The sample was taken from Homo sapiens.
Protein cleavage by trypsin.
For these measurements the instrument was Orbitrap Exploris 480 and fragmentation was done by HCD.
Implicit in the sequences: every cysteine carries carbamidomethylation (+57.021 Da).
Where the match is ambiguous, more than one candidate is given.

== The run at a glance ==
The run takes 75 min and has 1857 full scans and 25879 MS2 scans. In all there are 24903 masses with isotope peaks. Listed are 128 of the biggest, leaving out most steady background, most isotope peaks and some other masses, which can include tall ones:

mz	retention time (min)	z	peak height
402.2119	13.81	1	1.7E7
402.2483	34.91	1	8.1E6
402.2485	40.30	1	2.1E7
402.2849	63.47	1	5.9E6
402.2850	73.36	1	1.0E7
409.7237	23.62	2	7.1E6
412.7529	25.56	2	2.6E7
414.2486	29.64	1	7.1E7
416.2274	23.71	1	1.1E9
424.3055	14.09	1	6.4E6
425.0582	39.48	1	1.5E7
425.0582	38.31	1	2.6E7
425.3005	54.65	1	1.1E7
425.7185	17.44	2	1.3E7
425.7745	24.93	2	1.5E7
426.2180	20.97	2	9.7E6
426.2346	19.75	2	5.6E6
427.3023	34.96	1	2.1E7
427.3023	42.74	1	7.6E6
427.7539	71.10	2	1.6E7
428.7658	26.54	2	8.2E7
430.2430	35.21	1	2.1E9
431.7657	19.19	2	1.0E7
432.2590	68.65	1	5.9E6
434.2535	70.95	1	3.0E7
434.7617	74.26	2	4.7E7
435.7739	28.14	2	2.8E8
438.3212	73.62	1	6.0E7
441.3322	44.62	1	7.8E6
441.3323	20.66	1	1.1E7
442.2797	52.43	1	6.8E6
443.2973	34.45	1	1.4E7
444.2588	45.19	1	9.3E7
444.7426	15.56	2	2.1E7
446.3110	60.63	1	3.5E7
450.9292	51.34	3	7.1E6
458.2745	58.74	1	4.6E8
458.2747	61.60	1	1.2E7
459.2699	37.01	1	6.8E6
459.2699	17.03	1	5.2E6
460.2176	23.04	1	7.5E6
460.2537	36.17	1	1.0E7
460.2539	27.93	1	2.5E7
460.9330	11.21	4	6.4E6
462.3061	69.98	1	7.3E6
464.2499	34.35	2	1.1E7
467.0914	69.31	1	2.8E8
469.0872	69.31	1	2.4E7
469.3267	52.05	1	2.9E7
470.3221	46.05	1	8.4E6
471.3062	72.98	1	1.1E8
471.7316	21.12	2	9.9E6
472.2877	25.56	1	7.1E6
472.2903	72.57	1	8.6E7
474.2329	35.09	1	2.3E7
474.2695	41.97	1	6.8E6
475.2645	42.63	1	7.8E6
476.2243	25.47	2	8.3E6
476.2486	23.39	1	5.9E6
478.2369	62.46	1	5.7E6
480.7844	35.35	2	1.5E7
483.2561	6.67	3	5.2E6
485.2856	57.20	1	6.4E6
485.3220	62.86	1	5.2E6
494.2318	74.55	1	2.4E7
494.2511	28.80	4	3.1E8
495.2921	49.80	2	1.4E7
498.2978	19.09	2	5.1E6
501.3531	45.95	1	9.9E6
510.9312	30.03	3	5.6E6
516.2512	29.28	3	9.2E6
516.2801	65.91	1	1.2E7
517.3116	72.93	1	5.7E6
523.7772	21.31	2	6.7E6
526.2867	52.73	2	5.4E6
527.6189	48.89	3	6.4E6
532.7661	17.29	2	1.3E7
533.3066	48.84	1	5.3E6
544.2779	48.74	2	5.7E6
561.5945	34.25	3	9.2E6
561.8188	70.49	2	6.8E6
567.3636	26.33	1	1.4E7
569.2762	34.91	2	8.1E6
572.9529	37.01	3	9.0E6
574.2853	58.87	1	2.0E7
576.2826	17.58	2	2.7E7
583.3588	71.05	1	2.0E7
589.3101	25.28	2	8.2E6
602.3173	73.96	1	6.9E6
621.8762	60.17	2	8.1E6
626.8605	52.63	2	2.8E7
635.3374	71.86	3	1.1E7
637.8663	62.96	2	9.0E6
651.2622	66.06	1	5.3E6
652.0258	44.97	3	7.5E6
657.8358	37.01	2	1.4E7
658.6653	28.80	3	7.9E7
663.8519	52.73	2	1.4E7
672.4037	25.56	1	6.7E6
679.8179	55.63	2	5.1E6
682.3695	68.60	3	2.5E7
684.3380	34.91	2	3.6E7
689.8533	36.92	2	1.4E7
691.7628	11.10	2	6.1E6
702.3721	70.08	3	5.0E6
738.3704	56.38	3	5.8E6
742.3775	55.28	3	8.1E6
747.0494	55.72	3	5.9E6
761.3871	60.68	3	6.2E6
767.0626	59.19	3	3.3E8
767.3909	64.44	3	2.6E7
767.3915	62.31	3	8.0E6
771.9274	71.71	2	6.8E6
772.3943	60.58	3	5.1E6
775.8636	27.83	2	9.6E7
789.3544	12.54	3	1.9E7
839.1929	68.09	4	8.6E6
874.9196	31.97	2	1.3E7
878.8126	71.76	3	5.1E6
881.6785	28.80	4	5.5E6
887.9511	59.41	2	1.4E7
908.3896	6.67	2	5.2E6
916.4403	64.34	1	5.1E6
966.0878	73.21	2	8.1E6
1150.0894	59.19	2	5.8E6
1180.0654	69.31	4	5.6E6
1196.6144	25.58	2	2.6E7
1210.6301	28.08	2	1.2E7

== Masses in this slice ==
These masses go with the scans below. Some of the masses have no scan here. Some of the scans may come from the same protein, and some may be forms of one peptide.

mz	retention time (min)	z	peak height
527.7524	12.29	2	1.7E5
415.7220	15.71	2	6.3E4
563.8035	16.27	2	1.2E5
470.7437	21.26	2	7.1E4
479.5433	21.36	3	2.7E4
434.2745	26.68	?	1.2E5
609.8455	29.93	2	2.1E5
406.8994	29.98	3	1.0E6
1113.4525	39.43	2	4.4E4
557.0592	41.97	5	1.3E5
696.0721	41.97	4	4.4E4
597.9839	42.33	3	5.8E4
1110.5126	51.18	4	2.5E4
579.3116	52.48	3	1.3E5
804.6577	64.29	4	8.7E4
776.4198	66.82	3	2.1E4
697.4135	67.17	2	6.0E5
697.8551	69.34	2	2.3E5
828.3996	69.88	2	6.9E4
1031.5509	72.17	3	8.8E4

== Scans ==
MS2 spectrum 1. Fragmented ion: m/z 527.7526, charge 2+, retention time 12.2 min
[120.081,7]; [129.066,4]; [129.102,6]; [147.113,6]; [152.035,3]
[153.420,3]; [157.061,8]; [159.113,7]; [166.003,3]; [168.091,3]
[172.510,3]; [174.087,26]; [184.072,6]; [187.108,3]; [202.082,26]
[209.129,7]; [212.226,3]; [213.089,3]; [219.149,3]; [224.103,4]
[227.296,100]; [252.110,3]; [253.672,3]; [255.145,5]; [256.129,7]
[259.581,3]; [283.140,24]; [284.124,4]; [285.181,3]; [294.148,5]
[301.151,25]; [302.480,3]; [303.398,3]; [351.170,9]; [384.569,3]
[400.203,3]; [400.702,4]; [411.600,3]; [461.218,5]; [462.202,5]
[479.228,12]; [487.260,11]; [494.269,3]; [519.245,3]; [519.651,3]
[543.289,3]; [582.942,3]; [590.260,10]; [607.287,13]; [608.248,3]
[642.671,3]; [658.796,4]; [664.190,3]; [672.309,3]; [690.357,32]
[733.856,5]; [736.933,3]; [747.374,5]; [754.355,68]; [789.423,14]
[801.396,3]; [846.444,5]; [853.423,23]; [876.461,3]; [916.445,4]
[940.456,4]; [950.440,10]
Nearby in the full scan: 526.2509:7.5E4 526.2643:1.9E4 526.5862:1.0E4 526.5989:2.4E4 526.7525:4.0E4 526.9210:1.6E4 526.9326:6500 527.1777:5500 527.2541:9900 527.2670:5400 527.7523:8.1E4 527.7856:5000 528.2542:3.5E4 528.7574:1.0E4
Peptide call: NSVFQQGM[+15.9949]K (high)
Source protein: Sodium/potassium-transporting ATPase subunit alpha-1 (ATP1A1, P05023) (or a close relative)
Fragment assignments: 147.113 is y_1 +K | 294.148 is y_2 +M[+15.9949] | 351.170 is y_3 +G | 479.228 is y_4 +Q | 607.287 is y_5 +Q | 754.355 is y_6 +F | 853.423 is y_7 +V | 940.456 is y_8 +S | 202.082 is b_2 +NS | 301.151 is b_3 +V | 129.102 is y_1-H2O | 461.218 is y_4-H2O | 462.202 is y_4-NH3 | 543.289 is y_5-CH4SO | 590.260 is y_5-NH3 | 690.357 is y_6-CH4SO | 789.423 is y_7-CH4SO | 876.461 is y_8-CH4SO | 184.072 is b_2-H2O | 283.140 is b_3-H2O | 284.124 is b_3-NH3 | 174.087 is a_2 | 519.245 is p-NH3++ | 159.113 is int(SV-CO) | 187.108 is int(SV) | 120.081 is immonium F

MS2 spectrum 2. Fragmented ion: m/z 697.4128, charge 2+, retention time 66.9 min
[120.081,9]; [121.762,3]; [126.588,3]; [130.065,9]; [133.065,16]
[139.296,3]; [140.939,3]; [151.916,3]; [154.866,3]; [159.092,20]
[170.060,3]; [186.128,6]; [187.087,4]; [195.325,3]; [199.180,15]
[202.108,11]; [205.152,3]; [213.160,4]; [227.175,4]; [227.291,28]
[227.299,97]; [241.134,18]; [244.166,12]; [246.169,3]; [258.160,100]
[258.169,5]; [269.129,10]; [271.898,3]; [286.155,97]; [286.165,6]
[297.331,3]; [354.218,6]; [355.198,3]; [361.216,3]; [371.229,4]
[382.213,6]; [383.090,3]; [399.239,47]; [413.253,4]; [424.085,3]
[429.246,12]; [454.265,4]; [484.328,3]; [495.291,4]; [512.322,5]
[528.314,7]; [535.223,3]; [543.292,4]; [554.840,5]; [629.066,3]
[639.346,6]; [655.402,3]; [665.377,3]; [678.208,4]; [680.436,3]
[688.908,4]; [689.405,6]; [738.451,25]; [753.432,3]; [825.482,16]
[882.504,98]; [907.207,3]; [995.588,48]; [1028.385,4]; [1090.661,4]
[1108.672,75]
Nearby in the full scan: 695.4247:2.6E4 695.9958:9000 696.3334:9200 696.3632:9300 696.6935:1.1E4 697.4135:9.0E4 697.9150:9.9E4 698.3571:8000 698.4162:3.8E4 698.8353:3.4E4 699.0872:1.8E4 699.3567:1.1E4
Peptide call: WVLIGSPLVGQPK (high)
Source protein: Integrin alpha-1 (ITGA1, P56199)
Fragment assignments: 244.166 is y_2 +PK | 429.246 is y_4 +GQ | 528.314 is y_5 +V | 738.451 is y_7 +PL | 825.482 is y_8 +S | 882.504 is y_9 +G | 995.588 is y_10 +I | 1108.672 is y_11 +L | 554.840 is y_11++ | 286.155 is b_2 +WV | 399.239 is b_3 +L | 512.322 is b_4 +I | 753.432 is b_7 +GSP | 355.198 is y_3-NH3 | 361.216 is y_7-NH3++ | 1090.661 is y_11-H2O | 258.160 is a_2 | 484.328 is a_4 | 199.180 is int(LI-CO) | 213.160 is int(VL) | 227.175 is int(LI) | 371.229 is int(LIGS) | 495.291 is int(PLVGQ) | 159.092 is immonium W

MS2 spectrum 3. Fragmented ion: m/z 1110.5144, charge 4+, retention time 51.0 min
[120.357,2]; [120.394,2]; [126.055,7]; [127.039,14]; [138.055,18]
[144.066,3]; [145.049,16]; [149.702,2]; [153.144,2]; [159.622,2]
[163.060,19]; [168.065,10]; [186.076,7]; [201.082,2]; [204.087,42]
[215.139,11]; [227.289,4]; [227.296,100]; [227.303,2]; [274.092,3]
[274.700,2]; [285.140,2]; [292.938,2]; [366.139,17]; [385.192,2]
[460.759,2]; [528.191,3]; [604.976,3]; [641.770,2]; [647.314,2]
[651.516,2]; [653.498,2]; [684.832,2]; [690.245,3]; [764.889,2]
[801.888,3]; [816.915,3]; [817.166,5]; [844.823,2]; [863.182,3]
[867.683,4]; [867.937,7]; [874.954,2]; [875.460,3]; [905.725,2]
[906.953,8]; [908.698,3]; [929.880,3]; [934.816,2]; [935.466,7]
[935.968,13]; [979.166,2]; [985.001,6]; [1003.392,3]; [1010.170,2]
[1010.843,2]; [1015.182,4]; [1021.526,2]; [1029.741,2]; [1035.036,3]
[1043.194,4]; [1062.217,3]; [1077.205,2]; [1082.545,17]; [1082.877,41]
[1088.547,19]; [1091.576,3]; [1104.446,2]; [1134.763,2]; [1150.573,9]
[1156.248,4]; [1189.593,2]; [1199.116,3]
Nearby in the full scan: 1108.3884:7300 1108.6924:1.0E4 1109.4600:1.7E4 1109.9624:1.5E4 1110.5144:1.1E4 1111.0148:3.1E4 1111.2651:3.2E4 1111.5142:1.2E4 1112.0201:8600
Peptide call: QPQPN[+1378.4757]VSELVVGPLPHPSYM[+15.9949]RDVTVER (fairly high)
Source protein: Amine oxidase [copper-containing] 3 (AOC3, Q16853) (or a close relative)
Fragment assignments: 684.832 is y_11++ | 801.888 is y_13++ +PH | 906.953 is y_15++ +PL | 604.976 is y_15+++ | 935.466 is y_16++ +G | 985.001 is y_17++ +V | 1199.116 is y_21++ | 874.954 is y_15-CH4SO++ | 647.314 is b_6-NH3 | 138.055 is oxonium HexNAc fragment | 144.066 is oxonium HexNAc fragment | 168.065 is oxonium HexNAc-2H2O | 186.076 is oxonium HexNAc-H2O | 204.087 is oxonium HexNAc | 366.139 is oxonium HexHexNAc | 528.191 is oxonium Hex2HexNAc | 1088.547 is Y1+++ | 1156.248 is Y2+++ | 875.460 is y_15-CH4SO++ isotope | 935.968 is y_16++ isotope

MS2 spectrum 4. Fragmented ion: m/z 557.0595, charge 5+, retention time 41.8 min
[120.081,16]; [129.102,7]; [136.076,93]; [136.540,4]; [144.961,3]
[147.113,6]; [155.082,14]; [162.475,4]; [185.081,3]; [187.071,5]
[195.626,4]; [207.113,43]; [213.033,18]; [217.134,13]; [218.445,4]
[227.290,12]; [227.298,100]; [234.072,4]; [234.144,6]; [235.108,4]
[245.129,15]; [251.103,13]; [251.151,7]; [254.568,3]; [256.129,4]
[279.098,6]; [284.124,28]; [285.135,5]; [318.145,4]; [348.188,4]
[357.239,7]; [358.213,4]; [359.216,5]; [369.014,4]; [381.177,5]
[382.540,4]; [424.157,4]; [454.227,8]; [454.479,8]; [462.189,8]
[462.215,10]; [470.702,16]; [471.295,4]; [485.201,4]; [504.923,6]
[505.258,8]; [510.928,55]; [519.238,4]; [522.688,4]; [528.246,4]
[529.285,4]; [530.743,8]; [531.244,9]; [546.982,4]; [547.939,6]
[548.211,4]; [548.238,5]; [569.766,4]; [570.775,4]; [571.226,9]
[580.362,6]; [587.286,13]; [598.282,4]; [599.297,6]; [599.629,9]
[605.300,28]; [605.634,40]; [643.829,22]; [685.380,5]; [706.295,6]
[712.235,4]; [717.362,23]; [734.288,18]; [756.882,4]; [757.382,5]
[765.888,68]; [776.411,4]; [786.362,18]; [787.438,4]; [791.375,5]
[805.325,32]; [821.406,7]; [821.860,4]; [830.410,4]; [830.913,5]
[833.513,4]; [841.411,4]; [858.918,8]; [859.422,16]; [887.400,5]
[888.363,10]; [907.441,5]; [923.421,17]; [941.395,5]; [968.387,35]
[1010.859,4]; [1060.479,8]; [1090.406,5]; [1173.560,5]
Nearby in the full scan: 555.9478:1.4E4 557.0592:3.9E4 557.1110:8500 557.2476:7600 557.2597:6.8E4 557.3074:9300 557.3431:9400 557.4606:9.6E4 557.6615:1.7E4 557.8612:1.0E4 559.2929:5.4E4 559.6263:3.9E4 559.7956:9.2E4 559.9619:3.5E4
Peptide call: AYFHNGDYPGEPFILHHSTSYNSK (high)
Source protein: Receptor-type tyrosine-protein phosphatase C (PTPRC, P08575)
Fragment assignments: 147.113 is y_1 +K | 234.144 is y_2 +S | 348.188 is y_3 +N | 256.129 is y_4++ +Y | 598.282 is y_5 +S | 786.362 is y_7 +ST | 923.421 is y_8 +H | 462.215 is y_8++ | 1060.479 is y_9 +H | 530.743 is y_9++ | 1173.560 is y_10 +L | 587.286 is y_10++ | 643.829 is y_11++ +I | 717.362 is y_12++ +F | 765.888 is y_13++ +P | 510.928 is y_13+++ | 830.410 is y_14++ +E | 858.918 is y_15++ +G | 907.441 is y_16++ +P | 605.300 is y_16+++ | 235.108 is b_2 +AY | 519.238 is b_4 +FH | 805.325 is b_7 +NGD | 968.387 is b_8 +Y | 129.102 is y_1-H2O | 756.882 is y_13-H2O++ | 757.382 is y_13-NH3++ | 821.406 is y_14-H2O++ | 207.113 is a_2 | 155.082 is int(PG) | 187.071 is int(GE) | 217.134 is int(PF-CO) | 245.129 is int(PF) | 251.103 is int(SY) | 251.151 is int(LH) | 279.098 is int(DY) | 284.124 is int(PGE) | 285.135 is int(FH) | 318.145 is int(YPG) | 358.213 is int(PFI) | 381.177 is int(PGEP) | 424.157 is int(HNGD) | 471.295 is int(PFIL) | 528.246 is int(PGEPF) | 120.081 is immonium F | 136.076 is immonium Y | 531.244 is y_9++ isotope | 605.634 is y_16+++ isotope | 830.913 is y_14++ isotope | 859.422 is y_15++ isotope

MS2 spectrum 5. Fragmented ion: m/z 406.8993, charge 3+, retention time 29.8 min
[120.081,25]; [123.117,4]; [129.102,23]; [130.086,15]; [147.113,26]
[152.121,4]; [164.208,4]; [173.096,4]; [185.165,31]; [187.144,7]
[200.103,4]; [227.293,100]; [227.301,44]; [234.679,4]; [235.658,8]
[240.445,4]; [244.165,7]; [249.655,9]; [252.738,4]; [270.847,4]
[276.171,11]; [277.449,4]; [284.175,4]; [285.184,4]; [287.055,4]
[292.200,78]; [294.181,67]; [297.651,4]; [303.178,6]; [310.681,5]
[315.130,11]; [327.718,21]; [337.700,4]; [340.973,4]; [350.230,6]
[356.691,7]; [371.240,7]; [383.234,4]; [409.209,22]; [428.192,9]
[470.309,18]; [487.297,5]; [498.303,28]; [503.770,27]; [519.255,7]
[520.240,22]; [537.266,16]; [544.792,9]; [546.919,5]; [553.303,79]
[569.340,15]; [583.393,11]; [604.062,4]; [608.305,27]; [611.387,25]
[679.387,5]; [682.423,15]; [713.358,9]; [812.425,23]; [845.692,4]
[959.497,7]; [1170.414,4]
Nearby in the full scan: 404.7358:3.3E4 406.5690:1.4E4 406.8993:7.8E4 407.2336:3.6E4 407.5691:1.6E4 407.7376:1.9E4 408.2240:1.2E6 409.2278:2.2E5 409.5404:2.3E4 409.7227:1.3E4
Peptide call: LVREIAQDFK (high)
Source protein: Histone H3.3 (H3-3A, P84243) (or a close relative)
Fragment assignments: 147.113 is y_1 +K | 294.181 is y_2 +F | 409.209 is y_3 +D | 537.266 is y_4 +Q | 608.305 is y_5 +A | 503.770 is y_8++ +REI | 553.303 is y_9++ +V | 498.303 is b_4 | 249.655 is b_4++ | 611.387 is b_5 +I | 682.423 is b_6 +A | 129.102 is y_1-H2O | 130.086 is y_1-NH3 | 276.171 is y_2-H2O | 519.255 is y_4-H2O | 520.240 is y_4-NH3 | 544.792 is y_9-NH3++ | 185.165 is a_2 | 470.309 is a_4 | 583.393 is a_5 | 200.103 is int(AQ) | 315.130 is int(AQD) | 120.081 is immonium F

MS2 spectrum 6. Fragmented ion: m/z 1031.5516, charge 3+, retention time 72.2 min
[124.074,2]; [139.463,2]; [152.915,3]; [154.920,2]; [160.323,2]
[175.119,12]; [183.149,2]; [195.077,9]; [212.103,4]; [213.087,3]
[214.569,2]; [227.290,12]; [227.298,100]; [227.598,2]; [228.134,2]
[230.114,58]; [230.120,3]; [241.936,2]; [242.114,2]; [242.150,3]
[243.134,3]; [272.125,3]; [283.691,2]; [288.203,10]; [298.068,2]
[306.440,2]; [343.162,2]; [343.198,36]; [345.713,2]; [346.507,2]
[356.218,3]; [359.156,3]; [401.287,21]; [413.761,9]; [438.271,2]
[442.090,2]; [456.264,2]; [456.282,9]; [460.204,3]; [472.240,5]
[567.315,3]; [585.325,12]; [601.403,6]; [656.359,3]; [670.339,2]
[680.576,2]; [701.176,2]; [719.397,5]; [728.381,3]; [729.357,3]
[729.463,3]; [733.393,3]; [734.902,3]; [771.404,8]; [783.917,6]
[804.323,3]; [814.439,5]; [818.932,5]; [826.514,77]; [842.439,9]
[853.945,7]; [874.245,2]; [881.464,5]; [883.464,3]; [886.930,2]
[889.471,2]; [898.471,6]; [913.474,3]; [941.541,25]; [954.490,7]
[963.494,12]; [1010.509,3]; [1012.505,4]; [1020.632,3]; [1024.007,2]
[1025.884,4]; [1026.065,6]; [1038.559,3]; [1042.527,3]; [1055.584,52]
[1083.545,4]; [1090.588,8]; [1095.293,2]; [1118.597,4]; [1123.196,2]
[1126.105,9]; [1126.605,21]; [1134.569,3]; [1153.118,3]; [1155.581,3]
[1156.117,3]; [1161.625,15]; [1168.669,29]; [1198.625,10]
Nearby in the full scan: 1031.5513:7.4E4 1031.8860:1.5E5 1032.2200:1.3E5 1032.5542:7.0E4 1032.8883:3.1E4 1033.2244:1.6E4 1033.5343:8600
Peptide call: TQILEWAAERGPITSAAELNDPQSILLR (high)
Source protein: Endoglin (ENG, P17813)
Fragment assignments: 175.119 is y_1 +R | 288.203 is y_2 +L | 401.287 is y_3 +L | 601.403 is y_5 +SI | 729.463 is y_6 +Q | 826.514 is y_7 +P | 413.761 is y_7++ | 941.541 is y_8 +D | 1055.584 is y_9 +N | 1168.669 is y_10 +L | 814.439 is y_15++ | 1026.065 is y_19++ | 1090.588 is y_20++ +E | 1126.105 is y_21++ +A | 1161.625 is y_22++ +A | 230.114 is b_2 +TQ | 343.198 is b_3 +I | 456.282 is b_4 +L | 585.325 is b_5 +E | 771.404 is b_6 +W | 842.439 is b_7 +A | 913.474 is b_8 +A | 1042.527 is b_9 +E | 1198.625 is b_10 +R | 733.393 is b_13++ +GPI | 783.917 is b_14++ +T | 898.471 is b_17++ +SAA | 1038.559 is y_9-NH3 | 1153.118 is y_22-NH3++ | 212.103 is b_2-H2O | 213.087 is b_2-NH3 | 438.271 is b_4-H2O | 567.315 is b_5-H2O | 853.945 is b_16-H2O++ | 889.471 is b_17-H2O++ | 1025.884 is p-NH3+++ | 228.134 is int(LN) | 242.150 is int(QI) | 243.134 is int(LE) | 272.125 is int(AAE) | 343.162 is int(LND) | 356.218 is int(ILE) | 359.156 is int(SAAE) | 1126.605 is y_21++ isotope

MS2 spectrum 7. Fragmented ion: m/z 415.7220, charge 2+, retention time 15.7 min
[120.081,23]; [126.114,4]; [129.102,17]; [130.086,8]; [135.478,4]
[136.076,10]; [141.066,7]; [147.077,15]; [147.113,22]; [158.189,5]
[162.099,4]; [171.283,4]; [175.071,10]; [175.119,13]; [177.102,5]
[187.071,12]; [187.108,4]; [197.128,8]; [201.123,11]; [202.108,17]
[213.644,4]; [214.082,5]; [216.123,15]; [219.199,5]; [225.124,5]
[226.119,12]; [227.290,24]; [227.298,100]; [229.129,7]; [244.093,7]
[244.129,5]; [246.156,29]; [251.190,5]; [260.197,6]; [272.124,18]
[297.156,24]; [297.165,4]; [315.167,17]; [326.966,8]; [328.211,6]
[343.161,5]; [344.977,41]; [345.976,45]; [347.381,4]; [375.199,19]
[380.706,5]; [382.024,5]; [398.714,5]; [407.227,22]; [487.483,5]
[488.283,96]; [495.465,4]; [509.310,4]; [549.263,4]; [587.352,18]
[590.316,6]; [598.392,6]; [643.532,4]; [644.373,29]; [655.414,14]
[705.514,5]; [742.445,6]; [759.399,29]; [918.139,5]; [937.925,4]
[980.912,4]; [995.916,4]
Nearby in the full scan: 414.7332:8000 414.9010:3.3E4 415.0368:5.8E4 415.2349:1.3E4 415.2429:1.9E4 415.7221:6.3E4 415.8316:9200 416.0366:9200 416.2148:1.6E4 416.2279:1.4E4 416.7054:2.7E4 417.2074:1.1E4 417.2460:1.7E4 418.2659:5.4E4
Peptide call: AN[+0.9840]GVLEAR (high)
Source protein: Choline transporter-like protein 2 (SLC44A2, Q8IWA5)
Fragment assignments: 175.119 is y_1 +R | 246.156 is y_2 +A | 375.199 is y_3 +E | 488.283 is y_4 +L | 587.352 is y_5 +V | 644.373 is y_6 +G | 759.399 is y_7 +N[+0.9840] | 187.071 is b_2 +AN[+0.9840] | 244.093 is b_3 +G | 343.161 is b_4 +V | 229.129 is y_2-NH3 | 315.167 is a_4 | 272.124 is int(N[+0.9840]GV)

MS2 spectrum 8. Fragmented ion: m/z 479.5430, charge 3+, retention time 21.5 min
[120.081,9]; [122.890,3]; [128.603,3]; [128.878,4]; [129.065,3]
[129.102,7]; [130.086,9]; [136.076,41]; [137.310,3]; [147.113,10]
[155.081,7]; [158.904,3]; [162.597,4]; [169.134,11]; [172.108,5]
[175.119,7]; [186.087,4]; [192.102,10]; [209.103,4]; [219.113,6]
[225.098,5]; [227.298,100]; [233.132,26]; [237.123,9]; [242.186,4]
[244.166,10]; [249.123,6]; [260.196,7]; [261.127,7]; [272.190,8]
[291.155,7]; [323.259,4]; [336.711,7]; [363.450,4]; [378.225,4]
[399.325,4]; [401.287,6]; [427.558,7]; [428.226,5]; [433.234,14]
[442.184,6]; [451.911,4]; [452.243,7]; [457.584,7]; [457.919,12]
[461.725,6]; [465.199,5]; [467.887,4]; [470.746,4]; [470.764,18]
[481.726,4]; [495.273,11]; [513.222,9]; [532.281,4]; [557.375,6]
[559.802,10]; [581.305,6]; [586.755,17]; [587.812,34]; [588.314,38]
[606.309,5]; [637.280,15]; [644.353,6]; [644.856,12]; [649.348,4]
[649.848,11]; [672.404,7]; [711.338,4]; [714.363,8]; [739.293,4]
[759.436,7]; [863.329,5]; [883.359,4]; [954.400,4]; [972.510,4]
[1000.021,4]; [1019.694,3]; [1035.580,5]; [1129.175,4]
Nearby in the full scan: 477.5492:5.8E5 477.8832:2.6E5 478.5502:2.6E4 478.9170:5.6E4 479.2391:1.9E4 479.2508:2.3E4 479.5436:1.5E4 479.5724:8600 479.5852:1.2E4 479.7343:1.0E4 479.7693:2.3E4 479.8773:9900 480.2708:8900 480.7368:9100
Peptide call: YTFAAHM[+31.9898]DGTYK (medium)
Source protein: Transmembrane emp24 domain-containing protein 2 (TMED2, Q15363), if the peptide is right
Fragment assignments: 147.113 is y_1 +K | 883.359 is y_7 | 442.184 is y_7++ | 954.400 is y_8 +A | 513.222 is y_9++ +A | 586.755 is y_10++ +F | 637.280 is y_11++ +T | 129.102 is y_1-H2O | 130.086 is y_1-NH3 | 237.123 is a_2 | 120.081 is immonium F | 136.076 is immonium Y

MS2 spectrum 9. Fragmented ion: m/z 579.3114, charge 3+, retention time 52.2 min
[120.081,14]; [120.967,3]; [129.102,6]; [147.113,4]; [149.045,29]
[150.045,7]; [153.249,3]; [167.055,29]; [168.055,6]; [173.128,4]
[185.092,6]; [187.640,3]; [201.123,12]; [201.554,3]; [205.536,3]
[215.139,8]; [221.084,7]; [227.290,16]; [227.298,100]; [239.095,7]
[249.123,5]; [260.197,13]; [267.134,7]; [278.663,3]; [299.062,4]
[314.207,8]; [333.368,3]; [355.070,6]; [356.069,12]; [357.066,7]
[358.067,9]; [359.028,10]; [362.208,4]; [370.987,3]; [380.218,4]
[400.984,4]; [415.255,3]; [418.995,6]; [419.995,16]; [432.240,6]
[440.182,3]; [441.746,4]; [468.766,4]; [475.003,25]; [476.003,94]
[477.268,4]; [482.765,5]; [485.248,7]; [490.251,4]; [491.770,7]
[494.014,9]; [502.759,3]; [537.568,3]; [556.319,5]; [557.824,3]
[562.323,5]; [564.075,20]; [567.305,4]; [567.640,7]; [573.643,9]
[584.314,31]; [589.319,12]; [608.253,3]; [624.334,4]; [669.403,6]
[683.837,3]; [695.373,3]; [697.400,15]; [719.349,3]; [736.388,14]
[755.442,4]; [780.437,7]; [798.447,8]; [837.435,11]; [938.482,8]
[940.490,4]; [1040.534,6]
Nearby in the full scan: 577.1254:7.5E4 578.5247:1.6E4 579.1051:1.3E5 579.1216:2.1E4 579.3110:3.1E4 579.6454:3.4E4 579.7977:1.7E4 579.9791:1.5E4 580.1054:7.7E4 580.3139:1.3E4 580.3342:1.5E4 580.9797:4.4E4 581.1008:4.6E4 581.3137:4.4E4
Peptide call: NRDVVLTTTFVDDIK (high)
Source protein: Complement component C9 (C9, P02748)
Fragment assignments: 147.113 is y_1 +K | 260.197 is y_2 +I | 490.251 is y_4 +DD | 589.319 is y_5 +V | 736.388 is y_6 +F | 837.435 is y_7 +T | 938.482 is y_8 +T | 485.248 is b_4 | 584.314 is b_5 +V | 697.400 is b_6 +L | 798.447 is b_7 +T | 129.102 is y_1-H2O | 780.437 is b_7-H2O | 491.770 is b_9-H2O++ | 556.319 is a_5 | 669.403 is a_6 | 314.207 is int(VLT) | 415.255 is int(VLTT) | 120.081 is immonium F

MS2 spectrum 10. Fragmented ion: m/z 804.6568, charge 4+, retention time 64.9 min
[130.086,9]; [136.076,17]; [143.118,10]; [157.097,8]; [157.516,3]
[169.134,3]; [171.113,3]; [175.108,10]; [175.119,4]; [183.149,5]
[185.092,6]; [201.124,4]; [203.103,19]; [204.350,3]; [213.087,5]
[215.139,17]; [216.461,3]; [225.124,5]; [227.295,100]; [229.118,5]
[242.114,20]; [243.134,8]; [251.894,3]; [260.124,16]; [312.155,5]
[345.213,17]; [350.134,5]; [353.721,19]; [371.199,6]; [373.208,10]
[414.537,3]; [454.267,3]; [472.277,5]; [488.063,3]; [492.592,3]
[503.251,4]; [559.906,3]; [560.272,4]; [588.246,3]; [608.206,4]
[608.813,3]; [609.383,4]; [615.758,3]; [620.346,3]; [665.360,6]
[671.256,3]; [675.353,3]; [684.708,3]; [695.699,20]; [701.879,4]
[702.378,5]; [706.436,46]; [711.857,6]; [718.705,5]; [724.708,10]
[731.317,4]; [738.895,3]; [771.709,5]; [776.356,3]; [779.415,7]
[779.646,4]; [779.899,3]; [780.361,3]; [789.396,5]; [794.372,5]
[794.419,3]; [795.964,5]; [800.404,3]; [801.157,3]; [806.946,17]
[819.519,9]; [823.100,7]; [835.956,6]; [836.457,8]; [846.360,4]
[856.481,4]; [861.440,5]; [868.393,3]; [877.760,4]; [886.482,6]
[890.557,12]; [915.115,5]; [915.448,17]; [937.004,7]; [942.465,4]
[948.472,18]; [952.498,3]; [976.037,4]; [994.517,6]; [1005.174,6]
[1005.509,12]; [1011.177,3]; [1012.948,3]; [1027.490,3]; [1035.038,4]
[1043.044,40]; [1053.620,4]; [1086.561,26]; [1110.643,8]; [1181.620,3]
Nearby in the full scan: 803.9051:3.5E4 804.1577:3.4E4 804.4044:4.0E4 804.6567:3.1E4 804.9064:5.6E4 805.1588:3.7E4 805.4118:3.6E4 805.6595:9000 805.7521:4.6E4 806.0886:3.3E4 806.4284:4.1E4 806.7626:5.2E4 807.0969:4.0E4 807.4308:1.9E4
Peptide call: TTGIVM[+15.9949]DSGDGVTH[+15.9949]TVPIYEGYALPHAILR (low)
Source protein: Actin, cytoplasmic 1 (ACTB, P60709) (or a close relative), if the peptide is right
Fragment assignments: 175.119 is y_1 +R | 609.383 is y_5 | 706.436 is y_6 +P | 353.721 is y_6++ | 819.519 is y_7 +L | 890.557 is y_8 +A | 1053.620 is y_9 +Y | 1110.643 is y_10 +G | 620.346 is y_11++ +E | 701.879 is y_12++ +Y | 806.946 is y_14++ +PI | 856.481 is y_15++ +V | 948.472 is y_26+++ | 1005.174 is y_28+++ +GI | 203.103 is b_2 +TT | 260.124 is b_3 +G | 373.208 is b_4 +I | 472.277 is b_5 +V | 185.092 is b_2-H2O | 242.114 is b_3-H2O | 454.267 is b_5-H2O | 175.108 is a_2 | 345.213 is a_4 | 800.404 is p-NH3++++ | 350.134 is int(YEG) | 503.251 is int(PIYE) | 560.272 is int(PIYEG) | 136.076 is immonium Y | 702.378 is y_12++ isotope | 1005.509 is y_28+++ isotope

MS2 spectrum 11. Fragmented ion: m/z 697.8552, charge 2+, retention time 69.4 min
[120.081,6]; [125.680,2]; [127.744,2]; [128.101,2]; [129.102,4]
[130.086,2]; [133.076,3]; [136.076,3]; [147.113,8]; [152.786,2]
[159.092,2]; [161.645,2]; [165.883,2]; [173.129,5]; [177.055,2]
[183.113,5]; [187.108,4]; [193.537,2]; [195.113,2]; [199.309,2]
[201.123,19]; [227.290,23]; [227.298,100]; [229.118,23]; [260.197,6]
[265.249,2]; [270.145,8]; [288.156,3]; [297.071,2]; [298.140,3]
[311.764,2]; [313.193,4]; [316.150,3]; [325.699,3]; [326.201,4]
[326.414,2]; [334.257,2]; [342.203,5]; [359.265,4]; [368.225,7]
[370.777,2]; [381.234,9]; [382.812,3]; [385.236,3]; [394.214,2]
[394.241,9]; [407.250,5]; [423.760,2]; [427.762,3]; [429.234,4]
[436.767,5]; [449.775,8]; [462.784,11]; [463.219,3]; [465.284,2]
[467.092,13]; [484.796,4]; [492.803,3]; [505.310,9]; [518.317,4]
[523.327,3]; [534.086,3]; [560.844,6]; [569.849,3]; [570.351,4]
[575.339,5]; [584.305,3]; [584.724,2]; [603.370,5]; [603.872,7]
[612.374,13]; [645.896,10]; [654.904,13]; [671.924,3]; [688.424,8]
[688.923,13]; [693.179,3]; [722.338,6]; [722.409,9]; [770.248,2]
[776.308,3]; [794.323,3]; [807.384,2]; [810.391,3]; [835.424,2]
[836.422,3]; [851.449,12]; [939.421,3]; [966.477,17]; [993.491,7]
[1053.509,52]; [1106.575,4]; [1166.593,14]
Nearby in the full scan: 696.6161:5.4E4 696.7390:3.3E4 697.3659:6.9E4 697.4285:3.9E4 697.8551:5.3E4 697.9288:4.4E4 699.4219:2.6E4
Peptide call: LDISDEFSEVIK (high)
Source protein: EH domain-containing protein 3 (EHD3, Q9NZN3) (or a close relative)
Fragment assignments: 147.113 is y_1 +K | 260.197 is y_2 +I | 359.265 is y_3 +V | 575.339 is y_5 +SE | 722.409 is y_6 +F | 851.449 is y_7 +E | 966.477 is y_8 +D | 1053.509 is y_9 +S | 1166.593 is y_10 +I | 229.118 is b_2 +LD | 342.203 is b_3 +I | 429.234 is b_4 +S | 129.102 is y_1-H2O | 130.086 is y_1-NH3 | 201.123 is a_2 | 298.140 is int(DIS-H2O) | 316.150 is int(DIS) | 463.219 is int(FSEV) | 120.081 is immonium F

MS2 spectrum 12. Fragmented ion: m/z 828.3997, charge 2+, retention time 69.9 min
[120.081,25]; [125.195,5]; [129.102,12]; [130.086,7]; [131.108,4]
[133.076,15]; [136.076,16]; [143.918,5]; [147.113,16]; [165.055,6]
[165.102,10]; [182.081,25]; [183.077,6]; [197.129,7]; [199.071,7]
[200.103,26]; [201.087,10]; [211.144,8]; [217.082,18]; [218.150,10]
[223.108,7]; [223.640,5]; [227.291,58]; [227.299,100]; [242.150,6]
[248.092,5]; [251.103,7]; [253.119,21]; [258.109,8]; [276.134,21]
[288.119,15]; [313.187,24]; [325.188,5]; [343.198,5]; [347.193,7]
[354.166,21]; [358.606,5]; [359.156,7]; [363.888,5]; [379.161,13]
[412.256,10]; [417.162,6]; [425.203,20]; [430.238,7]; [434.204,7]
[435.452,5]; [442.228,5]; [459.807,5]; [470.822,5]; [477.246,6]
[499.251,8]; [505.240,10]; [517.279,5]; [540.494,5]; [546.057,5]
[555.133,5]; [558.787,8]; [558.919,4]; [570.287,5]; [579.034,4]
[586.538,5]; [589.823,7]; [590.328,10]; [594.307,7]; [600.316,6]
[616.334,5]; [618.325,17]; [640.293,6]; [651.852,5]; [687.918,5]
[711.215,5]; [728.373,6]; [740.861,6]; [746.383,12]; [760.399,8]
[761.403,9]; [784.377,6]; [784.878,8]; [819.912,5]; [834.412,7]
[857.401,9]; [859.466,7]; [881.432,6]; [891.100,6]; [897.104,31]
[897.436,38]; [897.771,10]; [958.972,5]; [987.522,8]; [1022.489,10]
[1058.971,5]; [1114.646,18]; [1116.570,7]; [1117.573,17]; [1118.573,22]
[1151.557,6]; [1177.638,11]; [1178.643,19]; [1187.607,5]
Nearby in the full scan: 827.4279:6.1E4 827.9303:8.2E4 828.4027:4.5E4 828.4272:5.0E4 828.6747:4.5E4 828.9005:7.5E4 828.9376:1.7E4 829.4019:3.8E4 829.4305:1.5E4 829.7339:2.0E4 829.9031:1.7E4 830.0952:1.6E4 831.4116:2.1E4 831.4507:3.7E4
Peptide call: FQSAAIGALQEASEAY (high)
Source protein: Histone H3.3 (H3-3A, P84243) (or a close relative)
Fragment assignments: 182.081 is y_1 +Y | 253.119 is y_2 +A | 1151.557 is y_11 | 276.134 is b_2 +FQ | 434.204 is b_4 +SA | 505.240 is b_5 +A | 618.325 is b_6 +I | 746.383 is b_8 +GA | 859.466 is b_9 +L | 987.522 is b_10 +Q | 1116.570 is b_11 +E | 1187.607 is b_12 +A | 600.316 is b_6-H2O | 728.373 is b_8-H2O | 477.246 is a_5 | 590.328 is a_6 | 120.081 is immonium F | 136.076 is immonium Y

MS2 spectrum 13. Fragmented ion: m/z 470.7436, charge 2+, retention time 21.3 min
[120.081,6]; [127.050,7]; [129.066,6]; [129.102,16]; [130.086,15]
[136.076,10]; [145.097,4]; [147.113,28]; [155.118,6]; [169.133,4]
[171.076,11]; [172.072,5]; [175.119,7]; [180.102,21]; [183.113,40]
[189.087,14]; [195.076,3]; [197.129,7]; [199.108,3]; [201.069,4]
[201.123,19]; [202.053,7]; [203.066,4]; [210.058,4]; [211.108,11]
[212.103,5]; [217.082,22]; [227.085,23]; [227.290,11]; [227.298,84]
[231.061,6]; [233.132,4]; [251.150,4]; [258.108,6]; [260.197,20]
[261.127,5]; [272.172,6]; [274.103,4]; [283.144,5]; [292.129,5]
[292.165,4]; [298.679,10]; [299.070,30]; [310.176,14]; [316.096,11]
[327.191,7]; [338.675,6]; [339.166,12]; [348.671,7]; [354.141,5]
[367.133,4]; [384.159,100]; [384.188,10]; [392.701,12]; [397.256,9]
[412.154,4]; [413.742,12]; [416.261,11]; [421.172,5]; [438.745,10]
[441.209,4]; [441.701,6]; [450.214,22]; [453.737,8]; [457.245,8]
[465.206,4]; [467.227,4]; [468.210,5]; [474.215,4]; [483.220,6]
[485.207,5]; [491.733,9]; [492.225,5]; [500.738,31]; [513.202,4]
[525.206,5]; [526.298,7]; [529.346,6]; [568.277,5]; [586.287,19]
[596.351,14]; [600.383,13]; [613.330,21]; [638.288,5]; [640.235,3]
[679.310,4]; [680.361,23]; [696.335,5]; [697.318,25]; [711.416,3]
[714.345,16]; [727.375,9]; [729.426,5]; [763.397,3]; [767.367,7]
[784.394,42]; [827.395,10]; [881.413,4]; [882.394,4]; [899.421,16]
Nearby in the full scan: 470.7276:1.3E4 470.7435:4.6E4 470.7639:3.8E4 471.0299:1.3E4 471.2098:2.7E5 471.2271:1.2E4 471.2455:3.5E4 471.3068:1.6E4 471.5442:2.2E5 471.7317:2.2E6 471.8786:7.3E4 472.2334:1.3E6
Peptide call: LM[+15.9949]YQELK (fairly high)
Source protein: 5'-3' exonuclease PLD3 (PLD3, Q8IV08)
Fragment assignments: 147.113 is y_1 +K | 260.197 is y_2 +L | 680.361 is y_5 +YQE | 827.395 is y_6 +M[+15.9949] | 261.127 is b_2 +LM[+15.9949] | 129.102 is y_1-H2O | 130.086 is y_1-NH3 | 763.397 is y_6-CH4SO | 197.129 is b_2-CH4SO | 233.132 is a_2 | 438.745 is p-CH4SO++ | 136.076 is immonium Y
Probable second peptide in the scan: NPEALAAVR (2+), giving 175.119 is y_1 | 212.103 is b_2 | 416.261 is y_4 | 529.346 is y_5 | 600.383 is y_6 | 729.426 is y_7

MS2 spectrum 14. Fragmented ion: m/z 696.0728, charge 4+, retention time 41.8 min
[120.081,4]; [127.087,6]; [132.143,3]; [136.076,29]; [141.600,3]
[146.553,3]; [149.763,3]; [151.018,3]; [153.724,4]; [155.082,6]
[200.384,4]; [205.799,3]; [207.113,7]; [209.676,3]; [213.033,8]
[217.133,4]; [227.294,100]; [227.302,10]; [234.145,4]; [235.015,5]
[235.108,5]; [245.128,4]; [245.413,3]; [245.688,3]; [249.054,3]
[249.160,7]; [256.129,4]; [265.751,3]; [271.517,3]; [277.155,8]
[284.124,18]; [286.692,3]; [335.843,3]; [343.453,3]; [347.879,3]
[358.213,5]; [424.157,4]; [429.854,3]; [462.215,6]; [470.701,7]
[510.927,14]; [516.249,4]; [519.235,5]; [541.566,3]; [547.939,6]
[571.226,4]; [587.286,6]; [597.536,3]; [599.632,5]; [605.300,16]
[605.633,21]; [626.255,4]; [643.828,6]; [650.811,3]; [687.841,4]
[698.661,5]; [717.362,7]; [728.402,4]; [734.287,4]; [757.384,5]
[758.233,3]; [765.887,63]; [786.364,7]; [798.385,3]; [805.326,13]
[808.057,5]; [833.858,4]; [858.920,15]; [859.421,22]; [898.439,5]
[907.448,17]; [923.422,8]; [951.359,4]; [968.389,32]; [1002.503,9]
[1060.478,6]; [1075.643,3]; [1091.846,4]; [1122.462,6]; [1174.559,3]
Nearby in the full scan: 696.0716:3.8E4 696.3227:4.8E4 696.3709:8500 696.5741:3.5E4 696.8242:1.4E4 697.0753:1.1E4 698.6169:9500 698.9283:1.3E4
Same neutral mass as scan 4, at another charge and at about the same time. Shared peaks include that scan's y_10++, y_11++, y_12++, y_13++, y_13+++, y_15++, y_16++ and y_16+++.
Peptide call: AYFHNGDYPGEPFILHHSTSYNSK (high)
Source protein: Receptor-type tyrosine-protein phosphatase C (PTPRC, P08575)
Fragment assignments: 234.145 is y_2 +SK | 256.129 is y_4++ +YN | 786.364 is y_7 +STS | 923.422 is y_8 +H | 462.215 is y_8++ | 1060.478 is y_9 +H | 587.286 is y_10++ +L | 643.828 is y_11++ +I | 717.362 is y_12++ +F | 765.887 is y_13++ +P | 510.927 is y_13+++ | 858.920 is y_15++ +GE | 907.448 is y_16++ +P | 605.300 is y_16+++ | 235.108 is b_2 +AY | 519.235 is b_4 +FH | 805.326 is b_7 +NGD | 968.389 is b_8 +Y | 1122.462 is b_10 +PG | 626.255 is b_11++ +E | 898.439 is y_16-H2O++ | 951.359 is b_8-NH3 | 207.113 is a_2 | 127.087 is int(PG-CO) | 155.082 is int(PG) | 217.133 is int(PF-CO) | 245.128 is int(PF) | 284.124 is int(PGE) | 358.213 is int(PFI) | 424.157 is int(HNGD) | 120.081 is immonium F | 136.076 is immonium Y | 605.633 is y_16+++ isotope | 859.421 is y_15++ isotope

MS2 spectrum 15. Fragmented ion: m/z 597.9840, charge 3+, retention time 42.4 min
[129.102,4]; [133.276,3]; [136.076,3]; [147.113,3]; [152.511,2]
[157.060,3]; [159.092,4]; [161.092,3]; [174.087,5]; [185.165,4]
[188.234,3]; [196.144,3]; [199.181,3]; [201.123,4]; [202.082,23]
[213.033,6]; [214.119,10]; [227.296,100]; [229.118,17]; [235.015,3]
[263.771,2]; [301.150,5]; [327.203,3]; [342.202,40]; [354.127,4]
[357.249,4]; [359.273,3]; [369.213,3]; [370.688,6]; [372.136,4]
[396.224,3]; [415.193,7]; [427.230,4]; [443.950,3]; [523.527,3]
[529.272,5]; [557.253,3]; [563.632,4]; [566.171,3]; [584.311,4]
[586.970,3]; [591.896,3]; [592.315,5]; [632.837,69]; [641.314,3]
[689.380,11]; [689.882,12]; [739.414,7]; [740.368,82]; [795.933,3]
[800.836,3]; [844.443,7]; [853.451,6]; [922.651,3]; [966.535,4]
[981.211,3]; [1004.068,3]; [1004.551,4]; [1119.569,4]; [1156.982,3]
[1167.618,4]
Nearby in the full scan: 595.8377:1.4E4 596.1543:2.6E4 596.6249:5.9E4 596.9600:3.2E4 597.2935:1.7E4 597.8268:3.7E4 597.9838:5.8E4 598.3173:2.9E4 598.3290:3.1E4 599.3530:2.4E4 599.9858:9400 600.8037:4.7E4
Peptide call: NSNVIPYDYNRVPLK (high)
Source protein: Receptor-type tyrosine-protein phosphatase C (PTPRC, P08575)
Fragment assignments: 147.113 is y_1 +K | 357.249 is y_3 +PL | 1004.551 is y_8 | 1167.618 is y_9 +Y | 584.311 is y_9++ | 632.837 is y_10++ +P | 689.380 is y_11++ +I | 795.933 is y_13++ +NV | 202.082 is b_2 +NS | 415.193 is b_4 +NV | 129.102 is y_1-H2O | 174.087 is a_2 | 301.150 is int(SNV) | 327.203 is int(NVI) | 136.076 is immonium Y | 689.882 is y_11++ isotope
Probable second peptide in the scan: IDIIPNPQER (2+), giving 229.118 is b_2 | 342.202 is b_3 | 529.272 is y_4 | 740.368 is y_6 | 853.451 is y_7 | 966.535 is y_8

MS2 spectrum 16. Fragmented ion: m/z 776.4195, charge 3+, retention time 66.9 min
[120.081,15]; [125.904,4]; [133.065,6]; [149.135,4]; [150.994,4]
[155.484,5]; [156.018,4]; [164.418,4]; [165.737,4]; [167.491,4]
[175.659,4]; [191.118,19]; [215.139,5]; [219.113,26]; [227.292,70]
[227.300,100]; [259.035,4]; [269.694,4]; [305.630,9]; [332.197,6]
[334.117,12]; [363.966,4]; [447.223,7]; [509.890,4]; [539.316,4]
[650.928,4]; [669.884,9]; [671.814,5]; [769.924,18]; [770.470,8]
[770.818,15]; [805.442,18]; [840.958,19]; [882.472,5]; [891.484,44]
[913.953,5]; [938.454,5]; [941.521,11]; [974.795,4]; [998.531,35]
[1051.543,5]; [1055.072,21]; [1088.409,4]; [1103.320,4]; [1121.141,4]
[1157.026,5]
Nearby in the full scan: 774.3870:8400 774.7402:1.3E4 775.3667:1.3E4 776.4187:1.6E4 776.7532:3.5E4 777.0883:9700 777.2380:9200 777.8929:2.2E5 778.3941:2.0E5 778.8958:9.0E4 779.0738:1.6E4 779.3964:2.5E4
Peptide call: AFIDVTAAAENIRLPNAGTQVR (fairly high)
Source protein: Integrin alpha-6 (ITGA6, P23229)
Fragment assignments: 669.884 is y_12++ | 769.924 is y_14++ +AE | 805.442 is y_15++ +A | 840.958 is y_16++ +A | 891.484 is y_17++ +T | 998.531 is y_19++ +DV | 1055.072 is y_20++ +I | 219.113 is b_2 +AF | 332.197 is b_3 +I | 447.223 is b_4 +D | 882.472 is y_17-H2O++ | 191.118 is a_2 | 120.081 is immonium F

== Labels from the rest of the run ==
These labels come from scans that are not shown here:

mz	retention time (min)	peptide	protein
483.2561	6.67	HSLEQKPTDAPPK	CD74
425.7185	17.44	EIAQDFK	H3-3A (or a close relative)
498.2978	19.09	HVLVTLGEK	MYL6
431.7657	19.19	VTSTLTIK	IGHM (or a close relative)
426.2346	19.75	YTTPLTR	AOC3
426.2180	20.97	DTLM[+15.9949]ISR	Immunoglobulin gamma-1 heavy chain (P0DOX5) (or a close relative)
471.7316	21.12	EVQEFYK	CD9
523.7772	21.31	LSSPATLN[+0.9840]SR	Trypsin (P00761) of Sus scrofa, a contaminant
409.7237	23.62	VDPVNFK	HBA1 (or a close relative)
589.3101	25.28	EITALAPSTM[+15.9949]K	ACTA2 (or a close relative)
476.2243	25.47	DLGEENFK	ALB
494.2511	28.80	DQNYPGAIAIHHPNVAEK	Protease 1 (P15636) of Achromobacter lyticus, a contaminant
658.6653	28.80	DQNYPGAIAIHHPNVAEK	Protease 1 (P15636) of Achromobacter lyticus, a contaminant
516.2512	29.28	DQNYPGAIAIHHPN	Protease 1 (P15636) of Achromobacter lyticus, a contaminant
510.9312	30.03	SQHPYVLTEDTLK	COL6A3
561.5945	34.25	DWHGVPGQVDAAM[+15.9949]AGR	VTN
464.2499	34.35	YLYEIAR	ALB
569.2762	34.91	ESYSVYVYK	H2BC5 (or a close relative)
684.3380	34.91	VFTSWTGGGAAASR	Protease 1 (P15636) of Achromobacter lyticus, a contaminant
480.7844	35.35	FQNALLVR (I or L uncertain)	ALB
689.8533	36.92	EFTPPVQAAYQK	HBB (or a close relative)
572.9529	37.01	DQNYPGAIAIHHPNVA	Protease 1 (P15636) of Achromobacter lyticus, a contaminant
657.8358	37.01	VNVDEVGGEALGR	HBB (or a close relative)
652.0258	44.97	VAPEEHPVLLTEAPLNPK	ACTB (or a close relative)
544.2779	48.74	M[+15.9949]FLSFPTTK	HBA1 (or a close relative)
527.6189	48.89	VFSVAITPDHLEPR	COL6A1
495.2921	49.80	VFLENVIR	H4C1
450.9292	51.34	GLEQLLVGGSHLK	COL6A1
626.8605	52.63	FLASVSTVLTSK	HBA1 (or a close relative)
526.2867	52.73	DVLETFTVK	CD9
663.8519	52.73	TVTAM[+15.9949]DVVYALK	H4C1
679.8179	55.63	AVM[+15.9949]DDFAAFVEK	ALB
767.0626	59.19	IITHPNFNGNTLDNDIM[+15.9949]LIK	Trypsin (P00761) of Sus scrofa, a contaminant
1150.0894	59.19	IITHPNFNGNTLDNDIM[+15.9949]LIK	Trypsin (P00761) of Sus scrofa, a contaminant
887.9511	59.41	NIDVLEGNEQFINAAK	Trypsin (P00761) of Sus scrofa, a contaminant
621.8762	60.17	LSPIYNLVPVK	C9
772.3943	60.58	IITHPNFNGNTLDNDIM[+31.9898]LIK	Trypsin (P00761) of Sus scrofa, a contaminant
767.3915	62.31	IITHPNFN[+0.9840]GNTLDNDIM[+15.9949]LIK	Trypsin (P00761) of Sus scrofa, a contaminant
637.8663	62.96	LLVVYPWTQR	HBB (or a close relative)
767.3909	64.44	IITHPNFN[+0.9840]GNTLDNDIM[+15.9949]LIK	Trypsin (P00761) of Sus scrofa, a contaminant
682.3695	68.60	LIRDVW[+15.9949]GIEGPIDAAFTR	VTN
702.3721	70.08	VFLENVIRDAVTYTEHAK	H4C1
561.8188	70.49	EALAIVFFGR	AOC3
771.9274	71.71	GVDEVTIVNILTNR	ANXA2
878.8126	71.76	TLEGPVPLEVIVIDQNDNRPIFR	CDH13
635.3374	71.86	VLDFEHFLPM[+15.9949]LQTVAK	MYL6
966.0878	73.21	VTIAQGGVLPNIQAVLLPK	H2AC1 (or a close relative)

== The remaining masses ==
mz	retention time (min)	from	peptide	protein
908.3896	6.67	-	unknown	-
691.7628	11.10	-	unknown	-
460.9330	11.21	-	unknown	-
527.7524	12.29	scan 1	NSVFQQGM[+15.9949]K	ATP1A1 (or a close relative)
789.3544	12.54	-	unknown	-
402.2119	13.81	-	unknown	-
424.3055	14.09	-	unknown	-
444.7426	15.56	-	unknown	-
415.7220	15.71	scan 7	AN[+0.9840]GVLEAR	SLC44A2
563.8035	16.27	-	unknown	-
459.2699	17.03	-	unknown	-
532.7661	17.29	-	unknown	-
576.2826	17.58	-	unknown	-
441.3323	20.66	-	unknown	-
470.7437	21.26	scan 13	LM[+15.9949]YQELK	PLD3
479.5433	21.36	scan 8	YTFAAHM[+31.9898]DGTYK (uncertain)	TMED2, if the peptide is right
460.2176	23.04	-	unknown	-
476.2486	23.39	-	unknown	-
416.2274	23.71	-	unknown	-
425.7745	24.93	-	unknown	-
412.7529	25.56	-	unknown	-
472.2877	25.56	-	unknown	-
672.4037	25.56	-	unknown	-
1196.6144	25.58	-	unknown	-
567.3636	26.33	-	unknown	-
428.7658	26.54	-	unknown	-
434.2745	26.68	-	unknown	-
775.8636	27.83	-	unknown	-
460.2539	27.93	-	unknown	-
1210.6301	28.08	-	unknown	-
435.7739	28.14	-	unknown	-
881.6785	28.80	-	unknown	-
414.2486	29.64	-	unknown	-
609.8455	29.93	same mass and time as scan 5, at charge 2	LVREIAQDFK	H3-3A (or a close relative)
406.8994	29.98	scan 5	LVREIAQDFK	H3-3A (or a close relative)
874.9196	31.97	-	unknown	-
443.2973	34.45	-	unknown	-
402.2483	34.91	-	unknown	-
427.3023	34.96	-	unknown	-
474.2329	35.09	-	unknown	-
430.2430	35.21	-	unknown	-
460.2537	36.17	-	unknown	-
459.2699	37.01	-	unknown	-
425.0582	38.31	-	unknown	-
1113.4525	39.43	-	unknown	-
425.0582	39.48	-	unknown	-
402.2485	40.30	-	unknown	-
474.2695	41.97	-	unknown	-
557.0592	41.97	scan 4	AYFHNGDYPGEPFILHHSTSYNSK	PTPRC
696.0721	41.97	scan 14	AYFHNGDYPGEPFILHHSTSYNSK	PTPRC
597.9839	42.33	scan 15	NSNVIPYDYNRVPLK	PTPRC
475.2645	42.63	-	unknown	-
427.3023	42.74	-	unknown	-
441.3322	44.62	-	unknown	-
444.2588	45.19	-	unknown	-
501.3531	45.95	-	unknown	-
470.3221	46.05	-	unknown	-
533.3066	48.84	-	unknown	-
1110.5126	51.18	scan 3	QPQPN[+1378.4757]VSELVVGPLPHPSYM[+15.9949]RDVTVER	AOC3 (or a close relative)
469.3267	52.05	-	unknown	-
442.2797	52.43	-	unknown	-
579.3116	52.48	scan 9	NRDVVLTTTFVDDIK	C9
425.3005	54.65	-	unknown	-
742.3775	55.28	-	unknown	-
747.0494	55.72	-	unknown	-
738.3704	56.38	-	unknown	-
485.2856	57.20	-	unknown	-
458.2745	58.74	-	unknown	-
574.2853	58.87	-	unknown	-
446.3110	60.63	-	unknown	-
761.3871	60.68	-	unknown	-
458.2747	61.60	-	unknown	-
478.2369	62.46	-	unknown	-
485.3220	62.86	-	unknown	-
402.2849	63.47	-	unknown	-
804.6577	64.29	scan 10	TTGIVM[+15.9949]DSGDGVTH[+15.9949]TVPIYEGYALPHAILR (uncertain)	ACTB (or a close relative), if the peptide is right
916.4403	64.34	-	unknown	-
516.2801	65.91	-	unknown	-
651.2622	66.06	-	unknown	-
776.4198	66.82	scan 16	AFIDVTAAAENIRLPNAGTQVR	ITGA6
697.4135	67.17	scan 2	WVLIGSPLVGQPK	ITGA1
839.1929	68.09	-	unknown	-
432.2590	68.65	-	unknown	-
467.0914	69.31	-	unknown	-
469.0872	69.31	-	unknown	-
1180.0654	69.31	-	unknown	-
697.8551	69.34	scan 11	LDISDEFSEVIK	EHD3 (or a close relative)
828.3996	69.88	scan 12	FQSAAIGALQEASEAY	H3-3A (or a close relative)
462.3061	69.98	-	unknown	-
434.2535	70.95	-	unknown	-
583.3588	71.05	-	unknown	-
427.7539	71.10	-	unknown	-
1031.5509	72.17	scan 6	TQILEWAAERGPITSAAELNDPQSILLR	ENG
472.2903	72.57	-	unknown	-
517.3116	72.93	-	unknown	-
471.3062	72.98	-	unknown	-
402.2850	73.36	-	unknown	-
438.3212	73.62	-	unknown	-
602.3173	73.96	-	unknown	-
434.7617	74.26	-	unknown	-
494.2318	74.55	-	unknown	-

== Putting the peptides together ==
- Scans 4, 14 and 15: 2 peptides of Receptor-type tyrosine-protein phosphatase C (PTPRC, P08575). These scans cover residues 554-577 and 974-988 of its 1306 residues.
- Scans 5 and 12: 2 peptides of Histone H3.3 (H3-3A, P84243). These scans cover residues 71-80 and 85-100 of its 136 residues. Each could also come from a close relative.